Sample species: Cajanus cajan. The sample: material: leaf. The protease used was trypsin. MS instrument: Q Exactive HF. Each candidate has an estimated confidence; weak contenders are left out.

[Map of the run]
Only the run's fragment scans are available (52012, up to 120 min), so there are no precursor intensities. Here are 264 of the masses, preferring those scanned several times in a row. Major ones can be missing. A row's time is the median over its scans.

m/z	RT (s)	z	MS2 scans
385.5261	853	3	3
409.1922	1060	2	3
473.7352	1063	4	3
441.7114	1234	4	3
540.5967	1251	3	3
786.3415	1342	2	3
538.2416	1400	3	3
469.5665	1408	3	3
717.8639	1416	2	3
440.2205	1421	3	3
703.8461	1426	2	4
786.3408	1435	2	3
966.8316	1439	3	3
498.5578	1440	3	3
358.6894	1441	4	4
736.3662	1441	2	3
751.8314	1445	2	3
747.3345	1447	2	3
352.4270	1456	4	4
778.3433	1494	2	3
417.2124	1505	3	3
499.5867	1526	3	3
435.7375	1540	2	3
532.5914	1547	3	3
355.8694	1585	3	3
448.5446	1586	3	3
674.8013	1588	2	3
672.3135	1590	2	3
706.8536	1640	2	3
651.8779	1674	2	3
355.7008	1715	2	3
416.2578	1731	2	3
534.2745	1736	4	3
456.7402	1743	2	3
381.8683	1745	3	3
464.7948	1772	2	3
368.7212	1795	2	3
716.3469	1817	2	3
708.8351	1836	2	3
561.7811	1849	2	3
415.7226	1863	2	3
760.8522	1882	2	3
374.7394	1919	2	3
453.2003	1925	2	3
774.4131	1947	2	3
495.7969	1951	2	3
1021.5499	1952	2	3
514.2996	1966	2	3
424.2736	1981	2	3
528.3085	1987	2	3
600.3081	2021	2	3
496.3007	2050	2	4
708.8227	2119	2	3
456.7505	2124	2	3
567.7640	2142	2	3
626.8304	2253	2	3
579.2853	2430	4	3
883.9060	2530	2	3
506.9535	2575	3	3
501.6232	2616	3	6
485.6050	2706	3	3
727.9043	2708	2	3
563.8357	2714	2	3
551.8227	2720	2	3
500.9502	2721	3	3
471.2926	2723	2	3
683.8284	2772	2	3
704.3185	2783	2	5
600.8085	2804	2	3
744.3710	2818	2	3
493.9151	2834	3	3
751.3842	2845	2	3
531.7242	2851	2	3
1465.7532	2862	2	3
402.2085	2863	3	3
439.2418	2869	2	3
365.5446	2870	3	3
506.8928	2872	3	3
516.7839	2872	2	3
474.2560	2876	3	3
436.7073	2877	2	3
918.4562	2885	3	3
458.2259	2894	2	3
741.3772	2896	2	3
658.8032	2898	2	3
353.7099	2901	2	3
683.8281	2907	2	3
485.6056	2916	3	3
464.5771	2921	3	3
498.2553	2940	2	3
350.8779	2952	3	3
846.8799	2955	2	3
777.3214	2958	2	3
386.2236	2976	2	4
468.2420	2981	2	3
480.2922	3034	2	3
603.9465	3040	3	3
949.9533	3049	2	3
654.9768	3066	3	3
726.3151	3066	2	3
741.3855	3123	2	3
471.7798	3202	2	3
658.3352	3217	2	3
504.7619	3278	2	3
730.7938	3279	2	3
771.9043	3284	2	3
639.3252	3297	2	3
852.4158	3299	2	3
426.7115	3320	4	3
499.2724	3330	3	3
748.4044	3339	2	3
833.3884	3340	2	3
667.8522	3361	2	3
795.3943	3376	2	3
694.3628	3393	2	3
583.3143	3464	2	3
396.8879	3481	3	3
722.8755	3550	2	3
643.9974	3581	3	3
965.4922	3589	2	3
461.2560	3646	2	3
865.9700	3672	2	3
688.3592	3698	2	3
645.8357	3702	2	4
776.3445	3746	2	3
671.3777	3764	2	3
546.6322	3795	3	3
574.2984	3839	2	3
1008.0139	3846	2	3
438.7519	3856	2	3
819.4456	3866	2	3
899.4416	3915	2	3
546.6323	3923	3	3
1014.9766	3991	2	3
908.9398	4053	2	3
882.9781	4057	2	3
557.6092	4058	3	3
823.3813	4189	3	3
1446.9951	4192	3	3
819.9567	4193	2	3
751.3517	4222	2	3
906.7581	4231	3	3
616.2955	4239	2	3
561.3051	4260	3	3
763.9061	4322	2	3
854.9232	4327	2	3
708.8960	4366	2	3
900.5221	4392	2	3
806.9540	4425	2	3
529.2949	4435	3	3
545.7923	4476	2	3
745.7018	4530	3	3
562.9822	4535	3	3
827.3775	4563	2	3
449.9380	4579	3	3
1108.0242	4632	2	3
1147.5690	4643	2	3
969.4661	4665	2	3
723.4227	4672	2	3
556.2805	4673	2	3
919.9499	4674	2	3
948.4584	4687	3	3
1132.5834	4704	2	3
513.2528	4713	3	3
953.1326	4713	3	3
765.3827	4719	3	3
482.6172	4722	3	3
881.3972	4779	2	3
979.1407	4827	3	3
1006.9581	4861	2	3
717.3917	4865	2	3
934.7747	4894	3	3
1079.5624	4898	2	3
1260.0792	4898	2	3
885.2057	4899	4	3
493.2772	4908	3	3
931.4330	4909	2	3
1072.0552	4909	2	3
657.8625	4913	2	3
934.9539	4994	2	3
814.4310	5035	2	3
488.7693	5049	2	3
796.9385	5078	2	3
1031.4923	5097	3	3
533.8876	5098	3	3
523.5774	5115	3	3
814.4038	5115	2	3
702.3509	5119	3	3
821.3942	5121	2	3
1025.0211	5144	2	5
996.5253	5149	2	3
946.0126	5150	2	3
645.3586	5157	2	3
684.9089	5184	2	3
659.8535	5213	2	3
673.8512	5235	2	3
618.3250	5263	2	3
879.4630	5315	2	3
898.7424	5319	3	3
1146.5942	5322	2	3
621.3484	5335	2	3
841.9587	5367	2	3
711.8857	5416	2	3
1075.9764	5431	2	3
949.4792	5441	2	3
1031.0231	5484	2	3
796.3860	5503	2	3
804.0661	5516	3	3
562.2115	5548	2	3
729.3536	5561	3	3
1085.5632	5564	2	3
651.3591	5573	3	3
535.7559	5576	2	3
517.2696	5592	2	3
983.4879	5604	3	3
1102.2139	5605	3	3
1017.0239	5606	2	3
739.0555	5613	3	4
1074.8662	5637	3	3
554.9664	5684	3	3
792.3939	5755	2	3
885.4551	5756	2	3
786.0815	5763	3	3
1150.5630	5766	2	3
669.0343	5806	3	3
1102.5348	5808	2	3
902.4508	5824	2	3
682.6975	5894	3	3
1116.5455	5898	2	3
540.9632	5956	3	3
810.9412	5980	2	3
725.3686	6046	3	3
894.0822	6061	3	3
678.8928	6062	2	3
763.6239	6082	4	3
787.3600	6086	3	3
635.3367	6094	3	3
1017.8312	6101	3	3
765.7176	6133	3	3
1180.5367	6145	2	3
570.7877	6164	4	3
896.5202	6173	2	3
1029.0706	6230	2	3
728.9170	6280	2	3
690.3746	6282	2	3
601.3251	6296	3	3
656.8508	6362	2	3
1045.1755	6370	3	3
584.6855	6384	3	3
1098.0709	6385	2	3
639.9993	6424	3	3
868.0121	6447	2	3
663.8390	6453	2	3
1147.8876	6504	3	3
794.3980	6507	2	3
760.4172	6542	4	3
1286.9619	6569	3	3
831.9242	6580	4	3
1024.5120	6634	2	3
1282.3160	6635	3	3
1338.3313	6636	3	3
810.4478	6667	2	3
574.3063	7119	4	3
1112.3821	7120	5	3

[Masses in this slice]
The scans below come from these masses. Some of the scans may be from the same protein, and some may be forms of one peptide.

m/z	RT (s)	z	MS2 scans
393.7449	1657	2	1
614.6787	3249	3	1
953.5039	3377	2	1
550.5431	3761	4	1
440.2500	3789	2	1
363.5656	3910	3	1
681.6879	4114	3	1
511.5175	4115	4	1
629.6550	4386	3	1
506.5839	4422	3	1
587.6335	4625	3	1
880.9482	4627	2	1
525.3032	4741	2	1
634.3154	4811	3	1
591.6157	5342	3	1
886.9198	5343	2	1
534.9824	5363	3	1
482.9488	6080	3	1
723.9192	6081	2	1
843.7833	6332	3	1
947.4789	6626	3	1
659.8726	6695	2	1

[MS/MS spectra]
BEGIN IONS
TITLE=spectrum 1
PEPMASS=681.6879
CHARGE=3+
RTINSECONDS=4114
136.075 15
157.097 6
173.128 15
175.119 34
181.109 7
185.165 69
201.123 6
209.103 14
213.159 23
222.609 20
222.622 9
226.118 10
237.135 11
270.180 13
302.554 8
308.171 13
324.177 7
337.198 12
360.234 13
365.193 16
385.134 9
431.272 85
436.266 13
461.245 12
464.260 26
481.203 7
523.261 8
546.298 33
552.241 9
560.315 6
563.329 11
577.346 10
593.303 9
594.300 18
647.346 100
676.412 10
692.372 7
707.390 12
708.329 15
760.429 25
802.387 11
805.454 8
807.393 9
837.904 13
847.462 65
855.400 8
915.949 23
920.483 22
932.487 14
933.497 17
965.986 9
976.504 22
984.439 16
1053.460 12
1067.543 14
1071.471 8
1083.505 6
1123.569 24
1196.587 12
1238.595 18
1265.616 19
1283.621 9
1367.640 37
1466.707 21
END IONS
Fragment ions: y6 647.35, y4 431.27, a2 185.17, y8 847.46, y12 1367.64, y1 175.12, y5 546.30, y7 760.43, y10 1123.57, b2 213.16, y17 2+ 915.95, y9 976.50, b9 920.48, y13 1466.71, b12-H2O 1265.62, y11 1238.60, internal-GVAH 365.19, internal-SI-CO 173.13, internal-AH 209.10, b10 1067.54, y3 360.23, internal-VAH 308.17, b3 270.18, y15 2+ 837.90, b11 1196.59, internal-HV 237.14, y14 2+ 802.39, b7 676.41, b6 577.35, b12 1283.62, b8 805.45, internal-HVED 481.20, internal-AH-CO 181.11, y6 2+ 324.18, internal-VG 157.10, internal-SI 201.12
Possible identities:
1) IVGVAHVEDFESITDAGKR, 99%
From: S-methyl-5-thioribose kinase (KK1_008044, A0A151U7P3)

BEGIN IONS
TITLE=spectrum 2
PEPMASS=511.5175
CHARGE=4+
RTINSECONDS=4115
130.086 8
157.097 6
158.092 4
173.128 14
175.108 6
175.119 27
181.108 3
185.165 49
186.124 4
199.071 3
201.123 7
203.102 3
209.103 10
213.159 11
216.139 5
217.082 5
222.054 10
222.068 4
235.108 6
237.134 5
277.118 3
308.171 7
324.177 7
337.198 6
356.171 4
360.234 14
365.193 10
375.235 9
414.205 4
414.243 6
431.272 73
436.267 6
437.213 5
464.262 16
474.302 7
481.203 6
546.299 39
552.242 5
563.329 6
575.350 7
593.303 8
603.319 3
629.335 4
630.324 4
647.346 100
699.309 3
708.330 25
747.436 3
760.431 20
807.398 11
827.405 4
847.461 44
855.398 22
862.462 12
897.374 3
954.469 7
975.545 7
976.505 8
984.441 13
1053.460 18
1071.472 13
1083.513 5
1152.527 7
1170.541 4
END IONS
Same neutral mass as scan 1, in a different charge state and at about the same time. The peaks in common include scan 1's y3, y4, y5, y6, y6 2+, y7, y8 and y9.
Fragment ions: y6 647.35, y4 431.27, a2 185.17, y8 847.46, y5 546.30, y1 175.12, y7 760.43, internal-SI-CO 173.13, y3 360.23, b2 213.16, internal-AH 209.10, internal-GVAH 365.19, y9 976.51, y6 2+ 324.18, internal-VAH 308.17, internal-SI 201.12, internal-VG 157.10, internal-HVED 481.20, y4-NH3 414.24, internal-ES 217.08, y4 2+ 216.14, internal-AHVE 437.21, internal-HV 237.13, y6-NH3 630.32, y1-NH3 158.09, y6-H2O 629.34, internal-GK 186.12, internal-FE 277.12, internal-AH-CO 181.11, internal-ES-H2O 199.07
Possible identities:
1) IVGVAHVEDFESITDAGKR, 99%
From: S-methyl-5-thioribose kinase (KK1_008044, A0A151U7P3)

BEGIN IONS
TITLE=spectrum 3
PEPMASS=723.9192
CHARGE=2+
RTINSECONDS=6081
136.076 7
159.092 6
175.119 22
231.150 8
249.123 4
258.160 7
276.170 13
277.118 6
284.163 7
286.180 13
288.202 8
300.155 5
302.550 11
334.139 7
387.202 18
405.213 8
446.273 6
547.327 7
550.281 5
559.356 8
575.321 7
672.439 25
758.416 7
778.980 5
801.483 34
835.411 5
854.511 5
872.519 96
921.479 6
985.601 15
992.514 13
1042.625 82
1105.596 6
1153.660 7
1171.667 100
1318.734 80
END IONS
Fragment ions: y11 1171.67, y8 872.52, y10 1042.63, y12 1318.73, y7 801.48, y6 672.44, y1 175.12, b3-H2O 387.20, y9 985.60, b2 276.17, y5 559.36, b3 405.21, y2 288.20, y11-H2O 1153.66, a5 547.33, internal-FEG 334.14, b5 575.32, b2-H2O 258.16, y4 446.27, internal-FE 277.12, internal-EGI 300.16, y8-H2O 854.51, internal-FE-CO 249.12
Possible identities:
1) KFEGIAEIISAIR, 99%
From: S-methyl-5-thioribose kinase (KK1_008044, A0A151U7P3)

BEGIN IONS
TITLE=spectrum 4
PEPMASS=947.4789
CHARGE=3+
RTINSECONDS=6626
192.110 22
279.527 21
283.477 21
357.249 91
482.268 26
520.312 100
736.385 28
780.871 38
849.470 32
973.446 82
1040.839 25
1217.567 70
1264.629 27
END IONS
Fragment ions: y4 520.31, y3 357.25, b9 973.45, b11 1217.57, y7 849.47, y6 736.39, y11 1264.63
Possible identities:
1) DKLIDDSGEPFFVLNSDVISEYPLK, 90%
From: mannose-1-phosphate guanylyltransferase (KK1_046693, A0A151QQL5)

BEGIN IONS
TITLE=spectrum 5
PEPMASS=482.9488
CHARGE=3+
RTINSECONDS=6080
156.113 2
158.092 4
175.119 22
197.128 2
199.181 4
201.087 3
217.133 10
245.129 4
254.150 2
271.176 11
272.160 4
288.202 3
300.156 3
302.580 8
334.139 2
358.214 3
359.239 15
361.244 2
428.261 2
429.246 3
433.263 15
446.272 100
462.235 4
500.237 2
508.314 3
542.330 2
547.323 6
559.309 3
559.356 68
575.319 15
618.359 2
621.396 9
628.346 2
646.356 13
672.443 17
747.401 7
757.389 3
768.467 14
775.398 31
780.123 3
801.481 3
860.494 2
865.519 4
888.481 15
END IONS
Same neutral mass as scan 3, at another charge and at about the same time. Recurring here: scan 3's b5, y1, y2, y4, y5, y6 and y7.
Fragment ions: y4 446.27, y5 559.36, b7 775.40, y1 175.12, y6 672.44, b5 575.32, b8 888.48, y3 359.24, b6 646.36, y2-NH3 271.18, a7 747.40, a5 547.32, b4 462.24, y1-NH3 158.09, internal-ISA 272.16, b7-H2O 757.39, y7 801.48, internal-AE 201.09, y4-NH3 429.25, y2 288.20, internal-EGI 300.16, b6-H2O 628.35, y5-NH3 542.33, a6 618.36, internal-FEG 334.14, internal-ISA-H2O 254.15, y4-H2O 428.26
Possible identities:
1) KFEGIAEIISAIR, 99%
From: S-methyl-5-thioribose kinase (KK1_008044, A0A151U7P3)
Likely also present: VPFLFTIK (2+, m/z 482.80): b2 197.13, y3 361.24, y4 508.31, y5 621.40, y6 768.47, y7 865.52

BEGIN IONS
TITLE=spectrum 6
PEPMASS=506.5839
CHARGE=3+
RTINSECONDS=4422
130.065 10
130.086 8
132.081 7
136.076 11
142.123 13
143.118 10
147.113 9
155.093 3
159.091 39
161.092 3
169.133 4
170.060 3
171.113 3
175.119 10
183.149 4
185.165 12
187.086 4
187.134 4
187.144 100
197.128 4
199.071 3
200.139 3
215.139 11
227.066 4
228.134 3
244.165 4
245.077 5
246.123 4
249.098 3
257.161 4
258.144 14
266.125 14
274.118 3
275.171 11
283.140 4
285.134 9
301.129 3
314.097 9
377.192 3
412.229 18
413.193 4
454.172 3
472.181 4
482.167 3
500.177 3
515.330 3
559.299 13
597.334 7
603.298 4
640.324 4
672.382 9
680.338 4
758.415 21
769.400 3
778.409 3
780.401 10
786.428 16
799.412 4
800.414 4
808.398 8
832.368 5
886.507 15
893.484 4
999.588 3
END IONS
Fragment ions: a2 187.14, Imm-W 159.09, y3 412.23, y6 786.43, y2-NH3 258.14, internal-HQ 266.13, y4 559.30, b2 215.14, y2 275.17, y1 147.11, internal-FH 285.13, y5 672.38, y1-NH3 130.09, internal-ED 245.08, y2-H2O 257.16, internal-FHQ 413.19, b2-H2O 197.13, internal-SW-CO 246.12, internal-ED-H2O 227.07, internal-SW 274.12, internal-NL 228.13, internal-NL-CO 200.14, y6-NH3 769.40, internal-WN 301.13
Possible identities:
1) TIEDSWNLFHQK, 99%
From: S-methyl-5-thioribose kinase (KK1_008044, A0A151U7P3)

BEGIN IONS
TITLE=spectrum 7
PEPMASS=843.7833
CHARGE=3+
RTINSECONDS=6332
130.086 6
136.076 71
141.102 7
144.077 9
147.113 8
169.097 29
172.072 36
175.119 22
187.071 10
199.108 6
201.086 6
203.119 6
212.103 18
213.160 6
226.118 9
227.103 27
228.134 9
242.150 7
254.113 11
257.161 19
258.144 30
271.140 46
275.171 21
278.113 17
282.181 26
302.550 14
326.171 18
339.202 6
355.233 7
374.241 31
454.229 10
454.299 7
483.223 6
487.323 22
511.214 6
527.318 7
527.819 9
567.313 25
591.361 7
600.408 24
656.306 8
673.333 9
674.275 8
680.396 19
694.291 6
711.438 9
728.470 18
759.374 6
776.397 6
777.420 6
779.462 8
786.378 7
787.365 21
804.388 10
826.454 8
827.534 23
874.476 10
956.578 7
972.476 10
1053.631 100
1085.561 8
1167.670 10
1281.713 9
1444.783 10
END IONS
Fragment ions: y9 1053.63, Imm-Y 136.08, b3 271.14, b2 172.07, y3 374.24, y2-NH3 258.14, internal-PA 169.10, internal-PE 227.10, internal-LPA 282.18, internal-PEVQL 567.31, y5 600.41, y7 827.53, y4 487.32, b8-NH3 787.37, y2 275.17, internal-PEVQLL 680.40, y2-H2O 257.16, internal-PEV 326.17, y6 728.47, internal-NP 212.10, internal-YN 278.11, b3-NH3 254.11, y10 1167.67, b10 972.48, internal-GE 187.07, y12 1444.78, internal-PEVQ 454.23, b8 804.39, internal-PAIYNN 673.33, y6-NH3 711.44, y9 2+ isotope 527.82, y11 1281.71, a2 144.08, internal-VQ 228.13, y1 147.11, b7-NH3 674.28, b11 1085.56, b8-H2O 786.38, y9 2+ 527.32, internal-PA-CO 141.10, internal-VQLL 454.30, internal-QLL 355.23, internal-QL 242.15, y8 956.58, internal-EA 201.09, b6-NH3 511.21, a8 776.40, internal-LV 213.16, internal-PE-CO 199.11, y1-NH3 130.09
Possible identities:
1) NGVGEAYLPAIYNNPEVQLLVQK, 99%
From: S-methyl-5-thioribose kinase (KK1_008044, A0A151U7P3)

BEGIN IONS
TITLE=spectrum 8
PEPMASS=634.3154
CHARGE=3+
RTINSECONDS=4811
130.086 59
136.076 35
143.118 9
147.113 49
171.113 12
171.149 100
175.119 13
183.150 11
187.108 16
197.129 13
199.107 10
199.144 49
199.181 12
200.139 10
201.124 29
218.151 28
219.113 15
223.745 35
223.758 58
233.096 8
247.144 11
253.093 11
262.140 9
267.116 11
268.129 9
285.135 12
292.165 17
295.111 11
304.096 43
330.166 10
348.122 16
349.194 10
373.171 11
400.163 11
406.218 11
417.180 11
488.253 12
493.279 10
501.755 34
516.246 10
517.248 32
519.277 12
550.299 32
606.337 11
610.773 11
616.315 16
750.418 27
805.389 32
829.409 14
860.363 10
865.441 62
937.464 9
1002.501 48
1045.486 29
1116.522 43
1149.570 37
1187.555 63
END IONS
Fragment ions: y9 865.44, y1-NH3 130.09, y1 147.11, y10 1002.50, y11 1149.57, Imm-Y 136.08, y10 2+ 501.76, y6 550.30, y15 2+ 805.39, y2-NH3 201.12, y2 218.15, y8 750.42, b2 292.17, internal-MTD 348.12, y5 2+ 247.14, internal-DSLG 373.17, internal-FHD 400.16, b10-H2O 2+ 610.77, internal-TDL 330.17, y2-H2O 200.14, y5 493.28
Possible identities:
1) KYMTDLFHDSLGFGAAK, 98%
From: S-methyl-5-thioribose kinase (KK1_008044, A0A151U7P3)

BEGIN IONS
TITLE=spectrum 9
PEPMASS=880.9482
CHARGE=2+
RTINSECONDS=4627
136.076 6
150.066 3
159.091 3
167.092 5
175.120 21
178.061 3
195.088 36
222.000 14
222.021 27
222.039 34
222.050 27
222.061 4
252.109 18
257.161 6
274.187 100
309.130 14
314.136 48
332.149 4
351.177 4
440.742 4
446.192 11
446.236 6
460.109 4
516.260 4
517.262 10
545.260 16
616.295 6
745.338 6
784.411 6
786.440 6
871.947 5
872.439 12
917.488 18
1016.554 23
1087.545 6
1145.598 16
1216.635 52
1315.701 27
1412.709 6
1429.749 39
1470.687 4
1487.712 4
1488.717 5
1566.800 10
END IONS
Fragment ions: y2 274.19, y11 1216.64, b3-H2O 314.14, y13 1429.75, b2 195.09, y12 1315.70, y9 1016.55, y1 175.12, internal-HN 252.11, y8 917.49, b5 545.26, y10 1145.60, internal-GHN 309.13, parent-NH3 2+ 872.44, b4 446.19, y14 1566.80, a5 517.26, y7 786.44, b6 616.30, b7 745.34, y2-NH3 257.16, y4 446.24, y13-NH3 1412.71, parent-H2O 2+ 871.95, b14 isotope 1488.72, a2 167.09, b14-NH3 1470.69, b14 1487.71, b3 332.15, internal-HNV 351.18
Possible identities:
1) HGHNVAEVMNLIGDVR, 99%
From: ribose-phosphate diphosphokinase (KK1_019767, A0A151U8B6)

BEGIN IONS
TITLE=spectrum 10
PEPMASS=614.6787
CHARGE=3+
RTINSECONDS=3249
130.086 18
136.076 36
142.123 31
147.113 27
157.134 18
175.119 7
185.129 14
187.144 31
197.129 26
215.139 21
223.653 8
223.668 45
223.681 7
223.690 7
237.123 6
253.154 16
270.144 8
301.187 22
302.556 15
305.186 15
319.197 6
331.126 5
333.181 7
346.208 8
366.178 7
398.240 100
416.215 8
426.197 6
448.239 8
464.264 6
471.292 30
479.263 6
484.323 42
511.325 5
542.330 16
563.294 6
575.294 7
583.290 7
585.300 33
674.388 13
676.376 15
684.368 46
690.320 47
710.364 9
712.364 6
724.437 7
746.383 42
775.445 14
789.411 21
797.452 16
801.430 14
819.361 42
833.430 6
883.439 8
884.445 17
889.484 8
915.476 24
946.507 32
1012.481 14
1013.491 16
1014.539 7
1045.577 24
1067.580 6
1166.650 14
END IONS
Fragment ions: y6 684.37, y5 585.30, b10 946.51, y1 147.11, b11 1045.58, y3-H2O 301.19, y1-NH3 130.09, a2 157.13, y7 797.45, b7 676.38, y11 1166.65, b8 775.45, b2 185.13, y4 448.24, internal-VHE 366.18, b6 563.29, y10 1067.58, y3 319.20, internal-IVHE 479.26
Possible identities:
1) LASGPHIVGNVIVHETAK, 99%
From: mannose-1-phosphate guanylyltransferase (KK1_046693, A0A151QQL5)

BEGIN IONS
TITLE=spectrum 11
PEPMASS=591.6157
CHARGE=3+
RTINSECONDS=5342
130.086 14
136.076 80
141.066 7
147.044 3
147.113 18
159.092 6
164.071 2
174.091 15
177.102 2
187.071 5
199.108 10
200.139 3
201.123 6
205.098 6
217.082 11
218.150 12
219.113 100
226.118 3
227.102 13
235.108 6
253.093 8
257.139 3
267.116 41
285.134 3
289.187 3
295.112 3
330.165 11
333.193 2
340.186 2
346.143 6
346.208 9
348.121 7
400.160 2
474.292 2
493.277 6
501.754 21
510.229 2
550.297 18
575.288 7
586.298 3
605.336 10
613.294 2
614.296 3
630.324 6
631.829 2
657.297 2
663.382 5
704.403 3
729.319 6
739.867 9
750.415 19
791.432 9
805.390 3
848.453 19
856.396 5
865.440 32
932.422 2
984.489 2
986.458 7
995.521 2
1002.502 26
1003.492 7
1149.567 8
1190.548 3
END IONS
Compared with scan 8, the neutral mass is about 128.10 Da lighter. The peaks in common include that scan's y5, y6, y8, y9, y10, y10 2+, y11 and y15 2+.
Fragment ions: Imm-Y 136.08, a2 267.12, y9 865.44, y10 1002.50, y10 2+ 501.75, y8 750.42, y1 147.11, y6 550.30, y1-NH3 130.09, y2 218.15, internal-TD 217.08, internal-TDL 330.17, y14 2+ 739.87, y4 346.21, internal-HD 253.09, y11 1149.57, internal-MTD 348.12, y11 2+ 575.29, y2-NH3 201.12, internal-GF 205.10, y5 493.28, y7 663.38, internal-FH 285.13, internal-FH-CO 257.14, b2 295.11, y2-H2O 200.14, y15 2+ 805.39, y3 289.19, internal-FHD 400.16, y10-H2O 984.49, y12 2+ 631.83, internal-GF-CO 177.10
Possible identities:
1) YMTDLFHDSLGFGAAK, 99%
From: S-methyl-5-thioribose kinase (KK1_008044, A0A151U7P3)
Likely also present: ADFGSVMDVLK (2+, m/z 591.30): b2 187.07, y4 474.29, y5 605.34, y6 704.40, y7 791.43, y8 848.45, y9 995.52

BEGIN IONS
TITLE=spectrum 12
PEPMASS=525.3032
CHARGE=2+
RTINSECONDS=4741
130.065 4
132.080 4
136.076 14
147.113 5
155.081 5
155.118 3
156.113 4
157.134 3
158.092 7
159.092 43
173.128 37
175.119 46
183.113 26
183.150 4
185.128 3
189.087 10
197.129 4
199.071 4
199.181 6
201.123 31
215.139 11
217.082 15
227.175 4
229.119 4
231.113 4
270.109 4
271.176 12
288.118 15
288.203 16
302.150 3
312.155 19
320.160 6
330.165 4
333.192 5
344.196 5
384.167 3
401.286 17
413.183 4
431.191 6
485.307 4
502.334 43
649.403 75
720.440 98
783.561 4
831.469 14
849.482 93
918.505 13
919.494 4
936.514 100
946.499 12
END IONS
Fragment ions: y8 936.51, y6 720.44, y7 849.48, y5 649.40, y1 175.12, y4 502.33, a2 173.13, b2 201.12, b2-H2O 183.11, b3-H2O 312.16, y3 401.29, y2 288.20, internal-SE 217.08, internal-SEA 288.12, y7-H2O 831.47, y8-H2O 918.51, y2-NH3 271.18, internal-TL 215.14, internal-SE-CO 189.09, y1-NH3 158.09, internal-LL-CO 199.18, internal-AFT 320.16, y4-NH3 485.31, b3 330.17, internal-TL-H2O 197.13, internal-SE-H2O 199.07, y8-NH3 919.49, internal-SEA-H2O 270.11, internal-LL 227.18, internal-AFT-H2O 302.15
Possible identities:
1) LSEAFTLLR, 99%
From: Uncharacterized protein (KK1_027674, A0A151S6X4)

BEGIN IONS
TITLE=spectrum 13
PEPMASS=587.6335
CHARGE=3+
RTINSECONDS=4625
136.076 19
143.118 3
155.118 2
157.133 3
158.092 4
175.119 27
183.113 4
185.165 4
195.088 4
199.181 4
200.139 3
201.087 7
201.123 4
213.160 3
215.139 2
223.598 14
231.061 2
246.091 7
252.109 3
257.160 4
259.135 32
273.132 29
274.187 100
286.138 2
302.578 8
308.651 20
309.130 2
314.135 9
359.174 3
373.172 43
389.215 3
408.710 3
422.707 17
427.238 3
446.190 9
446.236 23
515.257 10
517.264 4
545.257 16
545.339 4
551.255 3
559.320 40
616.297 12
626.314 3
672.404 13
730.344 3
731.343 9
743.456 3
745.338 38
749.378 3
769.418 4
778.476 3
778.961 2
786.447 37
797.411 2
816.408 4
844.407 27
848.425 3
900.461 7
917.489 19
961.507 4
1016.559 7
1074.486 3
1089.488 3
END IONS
The same neutral mass as scan 9, at another charge and at about the same time. Shared peaks include scan 9's b6, b7, y1, y2, y4, y7, y8 and y9.
Fragment ions: y2 274.19, b7 2+ 373.17, y5 559.32, b7 745.34, y7 786.45, b5 2+ 273.13, y1 175.12, b8 844.41, y4 446.24, b6 2+ 308.65, y8 917.49, b8 2+ 422.71, b5 545.26, b4 2+ 223.60, y6 672.40, b6 616.30, b4 446.19, b3-H2O 314.14, internal-AE 201.09, internal-MN 246.09, y9 1016.56, y8-NH3 900.46, a8 816.41, y2-NH3 257.16, y1-NH3 158.09, y7-NH3 769.42, b2 195.09, a5 517.26, internal-MNL 359.17, internal-HN 252.11, b10 1089.49, y3 389.22, internal-IGD 286.14, internal-GHN 309.13
Possible identities:
1) HGHNVAEVMNLIGDVR, 99%
From: ribose-phosphate diphosphokinase (KK1_019767, A0A151U8B6)

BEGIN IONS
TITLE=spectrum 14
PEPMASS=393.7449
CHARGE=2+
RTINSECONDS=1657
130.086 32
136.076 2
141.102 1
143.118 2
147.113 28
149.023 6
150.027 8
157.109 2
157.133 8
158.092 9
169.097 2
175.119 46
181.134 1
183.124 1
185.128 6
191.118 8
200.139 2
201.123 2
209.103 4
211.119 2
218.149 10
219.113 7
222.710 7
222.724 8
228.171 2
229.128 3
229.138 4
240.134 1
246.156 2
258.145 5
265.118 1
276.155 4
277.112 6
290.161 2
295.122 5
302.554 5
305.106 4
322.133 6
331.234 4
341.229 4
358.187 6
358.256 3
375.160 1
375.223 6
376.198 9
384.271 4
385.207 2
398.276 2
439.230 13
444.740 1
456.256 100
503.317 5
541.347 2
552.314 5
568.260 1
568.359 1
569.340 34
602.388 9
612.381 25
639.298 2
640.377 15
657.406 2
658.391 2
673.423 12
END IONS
Fragment ions: b4 456.26, b5 569.34, y1-NH3 130.09, y1 147.11, a6 612.38, b6 640.38, b4-NH3 439.23, y2 218.15, internal-AL-CO 157.13, internal-AL 185.13, b5-NH3 552.31, y3 331.23, b3 341.23, b2-NH3 211.12, y2-H2O 200.14, y2-NH3 201.12, a5 541.35
Possible identities:
1) RALDLAK, 60%
From: S-methyl-5-thioribose kinase (KK1_008044, A0A151U7P3), if the peptide is right

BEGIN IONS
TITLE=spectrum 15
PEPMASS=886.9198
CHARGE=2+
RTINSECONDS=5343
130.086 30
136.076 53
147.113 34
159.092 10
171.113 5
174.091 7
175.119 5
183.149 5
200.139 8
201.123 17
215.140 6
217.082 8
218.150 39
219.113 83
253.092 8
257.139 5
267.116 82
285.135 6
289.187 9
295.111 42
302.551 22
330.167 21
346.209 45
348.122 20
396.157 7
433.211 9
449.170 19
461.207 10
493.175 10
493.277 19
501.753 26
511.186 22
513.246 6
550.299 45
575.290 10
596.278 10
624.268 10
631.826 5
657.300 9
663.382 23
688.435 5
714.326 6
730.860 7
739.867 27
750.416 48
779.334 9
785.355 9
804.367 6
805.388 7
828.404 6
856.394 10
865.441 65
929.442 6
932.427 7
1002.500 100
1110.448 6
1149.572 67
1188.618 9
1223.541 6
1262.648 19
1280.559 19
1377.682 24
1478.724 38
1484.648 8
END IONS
Same neutral mass as scan 11, in a different charge state and at about the same time. Shared peaks include scan 11's y9, y10, y10 2+, y11, y11 2+, y12 2+, y14 2+ and y15 2+.
Fragment ions: y10 1002.50, a2 267.12, y11 1149.57, y9 865.44, Imm-Y 136.08, y8 750.42, y4 346.21, y6 550.30, b2 295.11, y2 218.15, y14 1478.72, y1 147.11, y1-NH3 130.09, y14 2+ 739.87, y10 2+ 501.75, y13 1377.68, y7 663.38, b4 511.19, internal-TDL 330.17, internal-MTD 348.12, b11 1280.56, y5 493.28, y12 1262.65, y2-NH3 201.12, a5 596.28, y11 2+ 575.29, b4-H2O 493.18, internal-MTDL 461.21, b5 624.27, y3 289.19, b13 1484.65, internal-TD 217.08, y2-H2O 200.14, internal-HD 253.09, y15 2+ 805.39, y14-H2O 2+ 730.86, b3 396.16, b10 1223.54, b9 1110.45, internal-DLFH 513.25, internal-FH 285.14, internal-FH-CO 257.14, internal-LG 171.11, y12 2+ 631.83
Possible identities:
1) YMTDLFHDSLGFGAAK, 99%
From: S-methyl-5-thioribose kinase (KK1_008044, A0A151U7P3)

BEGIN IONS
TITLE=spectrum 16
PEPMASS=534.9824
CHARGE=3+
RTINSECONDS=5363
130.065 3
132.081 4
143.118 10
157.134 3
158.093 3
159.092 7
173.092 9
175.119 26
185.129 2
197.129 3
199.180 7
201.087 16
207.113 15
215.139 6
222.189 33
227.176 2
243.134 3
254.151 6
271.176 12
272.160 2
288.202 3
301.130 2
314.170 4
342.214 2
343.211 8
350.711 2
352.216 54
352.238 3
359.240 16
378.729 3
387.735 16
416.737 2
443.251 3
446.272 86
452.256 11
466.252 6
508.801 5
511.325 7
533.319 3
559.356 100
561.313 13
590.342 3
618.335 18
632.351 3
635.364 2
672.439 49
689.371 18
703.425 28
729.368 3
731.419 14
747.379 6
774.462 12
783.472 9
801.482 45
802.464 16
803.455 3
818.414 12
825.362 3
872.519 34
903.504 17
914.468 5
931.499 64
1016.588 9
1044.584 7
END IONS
Compared with scan 5, this peptide measures about 156.10 Da heavier. The peaks in common include scan 5's y1, y2, y3, y4, y5, y6 and y7. Shifted by that mass: that scan's b4 to 618.34 (b5 here), b5 to 731.42 (b6 here), b7 to 931.50 (b8 here), b8 to 1044.58 (b9 here).
Fragment ions: y5 559.36, y4 446.27, b8 931.50, y6 672.44, y7 801.48, y8 872.52, a6 703.43, y1 175.12, b5 618.34, a8 903.50, internal-AE 201.09, y3 359.24, b6 731.42, b4 561.31, y2-NH3 271.18, internal-AE-CO 173.09, y7-H2O 783.47, a9 1016.59, internal-II-CO 199.18, b9 1044.58, internal-ISA-H2O 254.15, b8 2+ 466.25, internal-EI-CO 215.14, b8-NH3 914.47, internal-IAE 314.17, y2 288.20, y1-NH3 158.09, a4 533.32, a5 590.34, internal-EI 243.13, internal-EIIS 443.25, internal-IA-CO 157.13, internal-ISA 272.16, y3-NH3 342.21, internal-IA 185.13, internal-II 227.18
Possible identities:
1) RKFEGIAEIISAIR, 99%
From: S-methyl-5-thioribose kinase (KK1_008044, A0A151U7P3)

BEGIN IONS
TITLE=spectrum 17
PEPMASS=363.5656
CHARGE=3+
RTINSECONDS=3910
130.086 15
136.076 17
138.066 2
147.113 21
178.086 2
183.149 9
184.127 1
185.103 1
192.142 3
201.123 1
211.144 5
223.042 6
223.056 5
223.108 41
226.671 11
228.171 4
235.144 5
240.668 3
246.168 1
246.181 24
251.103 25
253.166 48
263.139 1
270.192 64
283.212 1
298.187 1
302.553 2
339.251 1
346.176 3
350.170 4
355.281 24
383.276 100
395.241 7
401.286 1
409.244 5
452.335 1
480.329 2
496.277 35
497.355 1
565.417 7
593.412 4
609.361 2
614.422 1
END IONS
Fragment ions: -
Possible identities: no reliable match

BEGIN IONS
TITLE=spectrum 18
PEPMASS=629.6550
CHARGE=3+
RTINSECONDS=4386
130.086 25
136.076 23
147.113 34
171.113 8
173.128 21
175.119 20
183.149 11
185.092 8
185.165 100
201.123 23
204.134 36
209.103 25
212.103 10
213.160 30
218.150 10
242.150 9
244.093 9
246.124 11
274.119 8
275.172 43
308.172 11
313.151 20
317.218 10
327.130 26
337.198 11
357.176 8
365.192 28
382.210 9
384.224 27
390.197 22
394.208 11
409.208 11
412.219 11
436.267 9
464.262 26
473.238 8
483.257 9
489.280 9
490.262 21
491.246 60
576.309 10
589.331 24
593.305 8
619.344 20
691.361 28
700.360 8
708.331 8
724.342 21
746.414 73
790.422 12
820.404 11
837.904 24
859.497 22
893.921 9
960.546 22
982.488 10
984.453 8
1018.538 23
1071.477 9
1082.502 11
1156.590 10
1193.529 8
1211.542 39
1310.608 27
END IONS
Relative to scan 2, the neutral mass is about 156.10 Da lighter. Recurring here: that scan's b2. Shifted by that mass, divided by the ion's charge: that scan's y3 to 204.13 (y2 here), y4 to 275.17 (y3 here), y5 to 390.20 (y4 here), y6 to 491.25 (y5 here), y6 2+ to 246.12 (y5 2+ here).
Fragment ions: a2 185.17, y5 491.25, y3 275.17, y11 1211.54, y2 204.13, y1 147.11, b2 213.16, y7 691.36, internal-GVAH 365.19, y12 1310.61, y1-NH3 130.09, internal-AH 209.10, y16 2+ 837.90, internal-SI 201.12, y4 390.20, y13 2+ 724.34, internal-SI-CO 173.13, y5 2+ 246.12, internal-VAH 308.17, y10 1082.50, y8 820.40, internal-DAG 244.09, internal-VA 171.11, y11-H2O 1193.53, y5-H2O 473.24
Possible identities:
1) IVGVAHVEDFESITDAGK, 99%
From: S-methyl-5-thioribose kinase (KK1_008044, A0A151U7P3)

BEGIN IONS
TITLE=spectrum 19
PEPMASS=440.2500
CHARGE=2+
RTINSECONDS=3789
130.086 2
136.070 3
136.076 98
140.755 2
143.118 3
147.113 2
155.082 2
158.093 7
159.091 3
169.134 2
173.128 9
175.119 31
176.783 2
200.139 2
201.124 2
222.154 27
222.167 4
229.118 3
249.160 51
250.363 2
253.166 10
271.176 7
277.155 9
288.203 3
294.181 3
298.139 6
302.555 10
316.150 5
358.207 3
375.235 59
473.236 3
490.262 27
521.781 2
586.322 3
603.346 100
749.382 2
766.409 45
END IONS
Fragment ions: y5 603.35, Imm-Y 136.08, y3 375.24, a2 249.16, y6 766.41, y1 175.12, y4 490.26, internal-SL-CO 173.13, b2 277.16, y2-NH3 271.18, y1-NH3 158.09, internal-LDS-H2O 298.14, internal-LDS 316.15, y5-NH3 586.32, y3-NH3 358.21, y4-NH3 473.24, y2 288.20, internal-LD 229.12, internal-SL 201.12, y6-NH3 749.38
Possible identities:
1) LYLDSLR, 99%
From: mannose-1-phosphate guanylyltransferase (KK1_046693, A0A151QQL5)

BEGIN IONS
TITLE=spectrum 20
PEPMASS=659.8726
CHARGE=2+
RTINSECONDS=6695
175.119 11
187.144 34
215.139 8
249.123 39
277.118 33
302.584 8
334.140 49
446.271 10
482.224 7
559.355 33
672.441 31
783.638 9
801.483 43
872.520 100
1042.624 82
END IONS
Relative to scan 3, this peptide measures about 128.09 Da lighter. The peaks in common include scan 3's y1, y4, y5, y6, y7, y8 and y10. Moved by the same mass: that scan's b3 to 277.12 (b2 here).
Fragment ions: y8 872.52, y10 1042.62, b3 334.14, y7 801.48, a2 249.12, b2 277.12, y5 559.36, y6 672.44, y1 175.12, y4 446.27
Possible identities:
1) FEGIAEIISAIR, 99%
From: S-methyl-5-thioribose kinase (KK1_008044, A0A151U7P3)

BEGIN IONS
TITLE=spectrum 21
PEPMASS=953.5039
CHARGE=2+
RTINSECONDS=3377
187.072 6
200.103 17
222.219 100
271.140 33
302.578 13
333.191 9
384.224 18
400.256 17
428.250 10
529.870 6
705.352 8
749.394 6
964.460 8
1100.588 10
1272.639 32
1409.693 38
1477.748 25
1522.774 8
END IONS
Fragment ions: y13 1409.69, b3 271.14, y12 1272.64, b4 384.22, b2 200.10, y10 1100.59, y14 1522.77, y13 2+ 705.35, y7 749.39
Possible identities:
1) AQALIHGDLHTGSVMVTR, 90%
From: S-methyl-5-thioribose kinase (KK1_008044, A0A151U7P3)

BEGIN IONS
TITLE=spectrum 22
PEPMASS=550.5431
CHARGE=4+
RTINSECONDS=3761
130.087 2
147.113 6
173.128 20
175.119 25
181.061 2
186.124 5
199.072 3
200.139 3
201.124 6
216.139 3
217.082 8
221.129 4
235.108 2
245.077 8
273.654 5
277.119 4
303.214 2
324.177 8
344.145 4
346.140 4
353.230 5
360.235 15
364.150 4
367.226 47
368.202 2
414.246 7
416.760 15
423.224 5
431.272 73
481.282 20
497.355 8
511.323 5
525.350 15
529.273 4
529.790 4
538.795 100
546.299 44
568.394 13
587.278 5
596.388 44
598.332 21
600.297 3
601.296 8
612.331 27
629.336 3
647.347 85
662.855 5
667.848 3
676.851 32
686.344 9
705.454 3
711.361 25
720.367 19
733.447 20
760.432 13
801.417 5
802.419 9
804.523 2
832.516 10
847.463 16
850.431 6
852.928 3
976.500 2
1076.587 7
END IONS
Compared with scan 1, the neutral mass is about 156.10 Da heavier. The peaks in common include that scan's y3, y4, y5, y6, y6 2+, y7, y8 and y9. Shifted by that mass: that scan's b6 to 733.45 (b7 here), b7 to 832.52 (b8 here), b9 to 1076.59 (b10 here).
Fragment ions: b10 2+ 538.80, y6 647.35, y4 431.27, b7 2+ 367.23, y5 546.30, b6 596.39, b12 2+ 676.85, b11 2+ 612.33, y1 175.12, b13-H2O 2+ 711.36, b7 733.45, b9 2+ 481.28, internal-SI-CO 173.13, b13 2+ 720.37, y8 847.46, b5 525.35, b8 2+ 416.76, y3 360.24, a6 568.39, y7 760.43, b8 832.52, y6 2+ 324.18, internal-ES 217.08, a5 497.36, internal-ED 245.08, b10 1076.59, y4-NH3 414.25, internal-SI 201.12, internal-GK 186.12, y5 2+ 273.65, internal-FE 277.12, y5-NH3 529.27, internal-FES-H2O 346.14, internal-VED 344.15, internal-FES 364.15, b10-H2O 2+ 529.79, b12-H2O 2+ 667.85, a7 705.45, y6-H2O 629.34, y4 2+ 216.14, internal-ES-H2O 199.07, y2 303.21, a8 804.52, y9 976.50
Possible identities:
1) RIVGVAHVEDFESITDAGKR, 99%
From: S-methyl-5-thioribose kinase (KK1_008044, A0A151U7P3)

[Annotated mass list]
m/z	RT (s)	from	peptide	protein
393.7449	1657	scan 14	RALDLAK (uncertain)	S-methyl-5-thioribose kinase (A0A151U7P3), if the peptide is right
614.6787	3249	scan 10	LASGPHIVGNVIVHETAK	mannose-1-phosphate guanylyltransferase (A0A151QQL5)
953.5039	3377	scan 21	AQALIHGDLHTGSVMVTR	S-methyl-5-thioribose kinase (A0A151U7P3)
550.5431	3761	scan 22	RIVGVAHVEDFESITDAGKR	S-methyl-5-thioribose kinase (A0A151U7P3)
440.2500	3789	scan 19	LYLDSLR	mannose-1-phosphate guanylyltransferase (A0A151QQL5)
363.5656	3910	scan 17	not assigned	-
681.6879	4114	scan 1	IVGVAHVEDFESITDAGKR	S-methyl-5-thioribose kinase (A0A151U7P3)
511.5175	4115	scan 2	IVGVAHVEDFESITDAGKR	S-methyl-5-thioribose kinase (A0A151U7P3)
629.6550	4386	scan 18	IVGVAHVEDFESITDAGK	S-methyl-5-thioribose kinase (A0A151U7P3)
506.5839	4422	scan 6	TIEDSWNLFHQK	S-methyl-5-thioribose kinase (A0A151U7P3)
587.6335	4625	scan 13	HGHNVAEVMNLIGDVR	ribose-phosphate diphosphokinase (A0A151U8B6)
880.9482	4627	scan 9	HGHNVAEVMNLIGDVR	ribose-phosphate diphosphokinase (A0A151U8B6)
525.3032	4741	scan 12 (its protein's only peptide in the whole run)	LSEAFTLLR	Uncharacterized protein (A0A151S6X4) (rests on one peptide)
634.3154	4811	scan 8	KYMTDLFHDSLGFGAAK	S-methyl-5-thioribose kinase (A0A151U7P3)
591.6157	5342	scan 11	YMTDLFHDSLGFGAAK	S-methyl-5-thioribose kinase (A0A151U7P3)
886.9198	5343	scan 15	YMTDLFHDSLGFGAAK	S-methyl-5-thioribose kinase (A0A151U7P3)
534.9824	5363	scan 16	RKFEGIAEIISAIR	S-methyl-5-thioribose kinase (A0A151U7P3)
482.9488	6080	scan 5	KFEGIAEIISAIR	S-methyl-5-thioribose kinase (A0A151U7P3)
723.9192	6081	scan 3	KFEGIAEIISAIR	S-methyl-5-thioribose kinase (A0A151U7P3)
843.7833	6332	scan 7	NGVGEAYLPAIYNNPEVQLLVQK	S-methyl-5-thioribose kinase (A0A151U7P3)
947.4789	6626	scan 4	DKLIDDSGEPFFVLNSDVISEYPLK	mannose-1-phosphate guanylyltransferase (A0A151QQL5)
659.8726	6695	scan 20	FEGIAEIISAIR	S-methyl-5-thioribose kinase (A0A151U7P3)

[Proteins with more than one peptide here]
- Scans 1, 2, 3, 5, 6, 7, 8, 11, 15, 16, 18, 20, 21 and 22: 11 peptides of S-methyl-5-thioribose kinase (KK1_008044, A0A151U7P3). These scans cover residues 229-246, 300-311, 321-360, 364-383 and 402-415 of its 417 residues. Scan 14 may belong here too.
- Scans 4, 10 and 19: 3 peptides of mannose-1-phosphate guanylyltransferase (KK1_046693, A0A151QQL5). These scans cover residues 95-119, 232-238 and 245-262 of its 361 residues.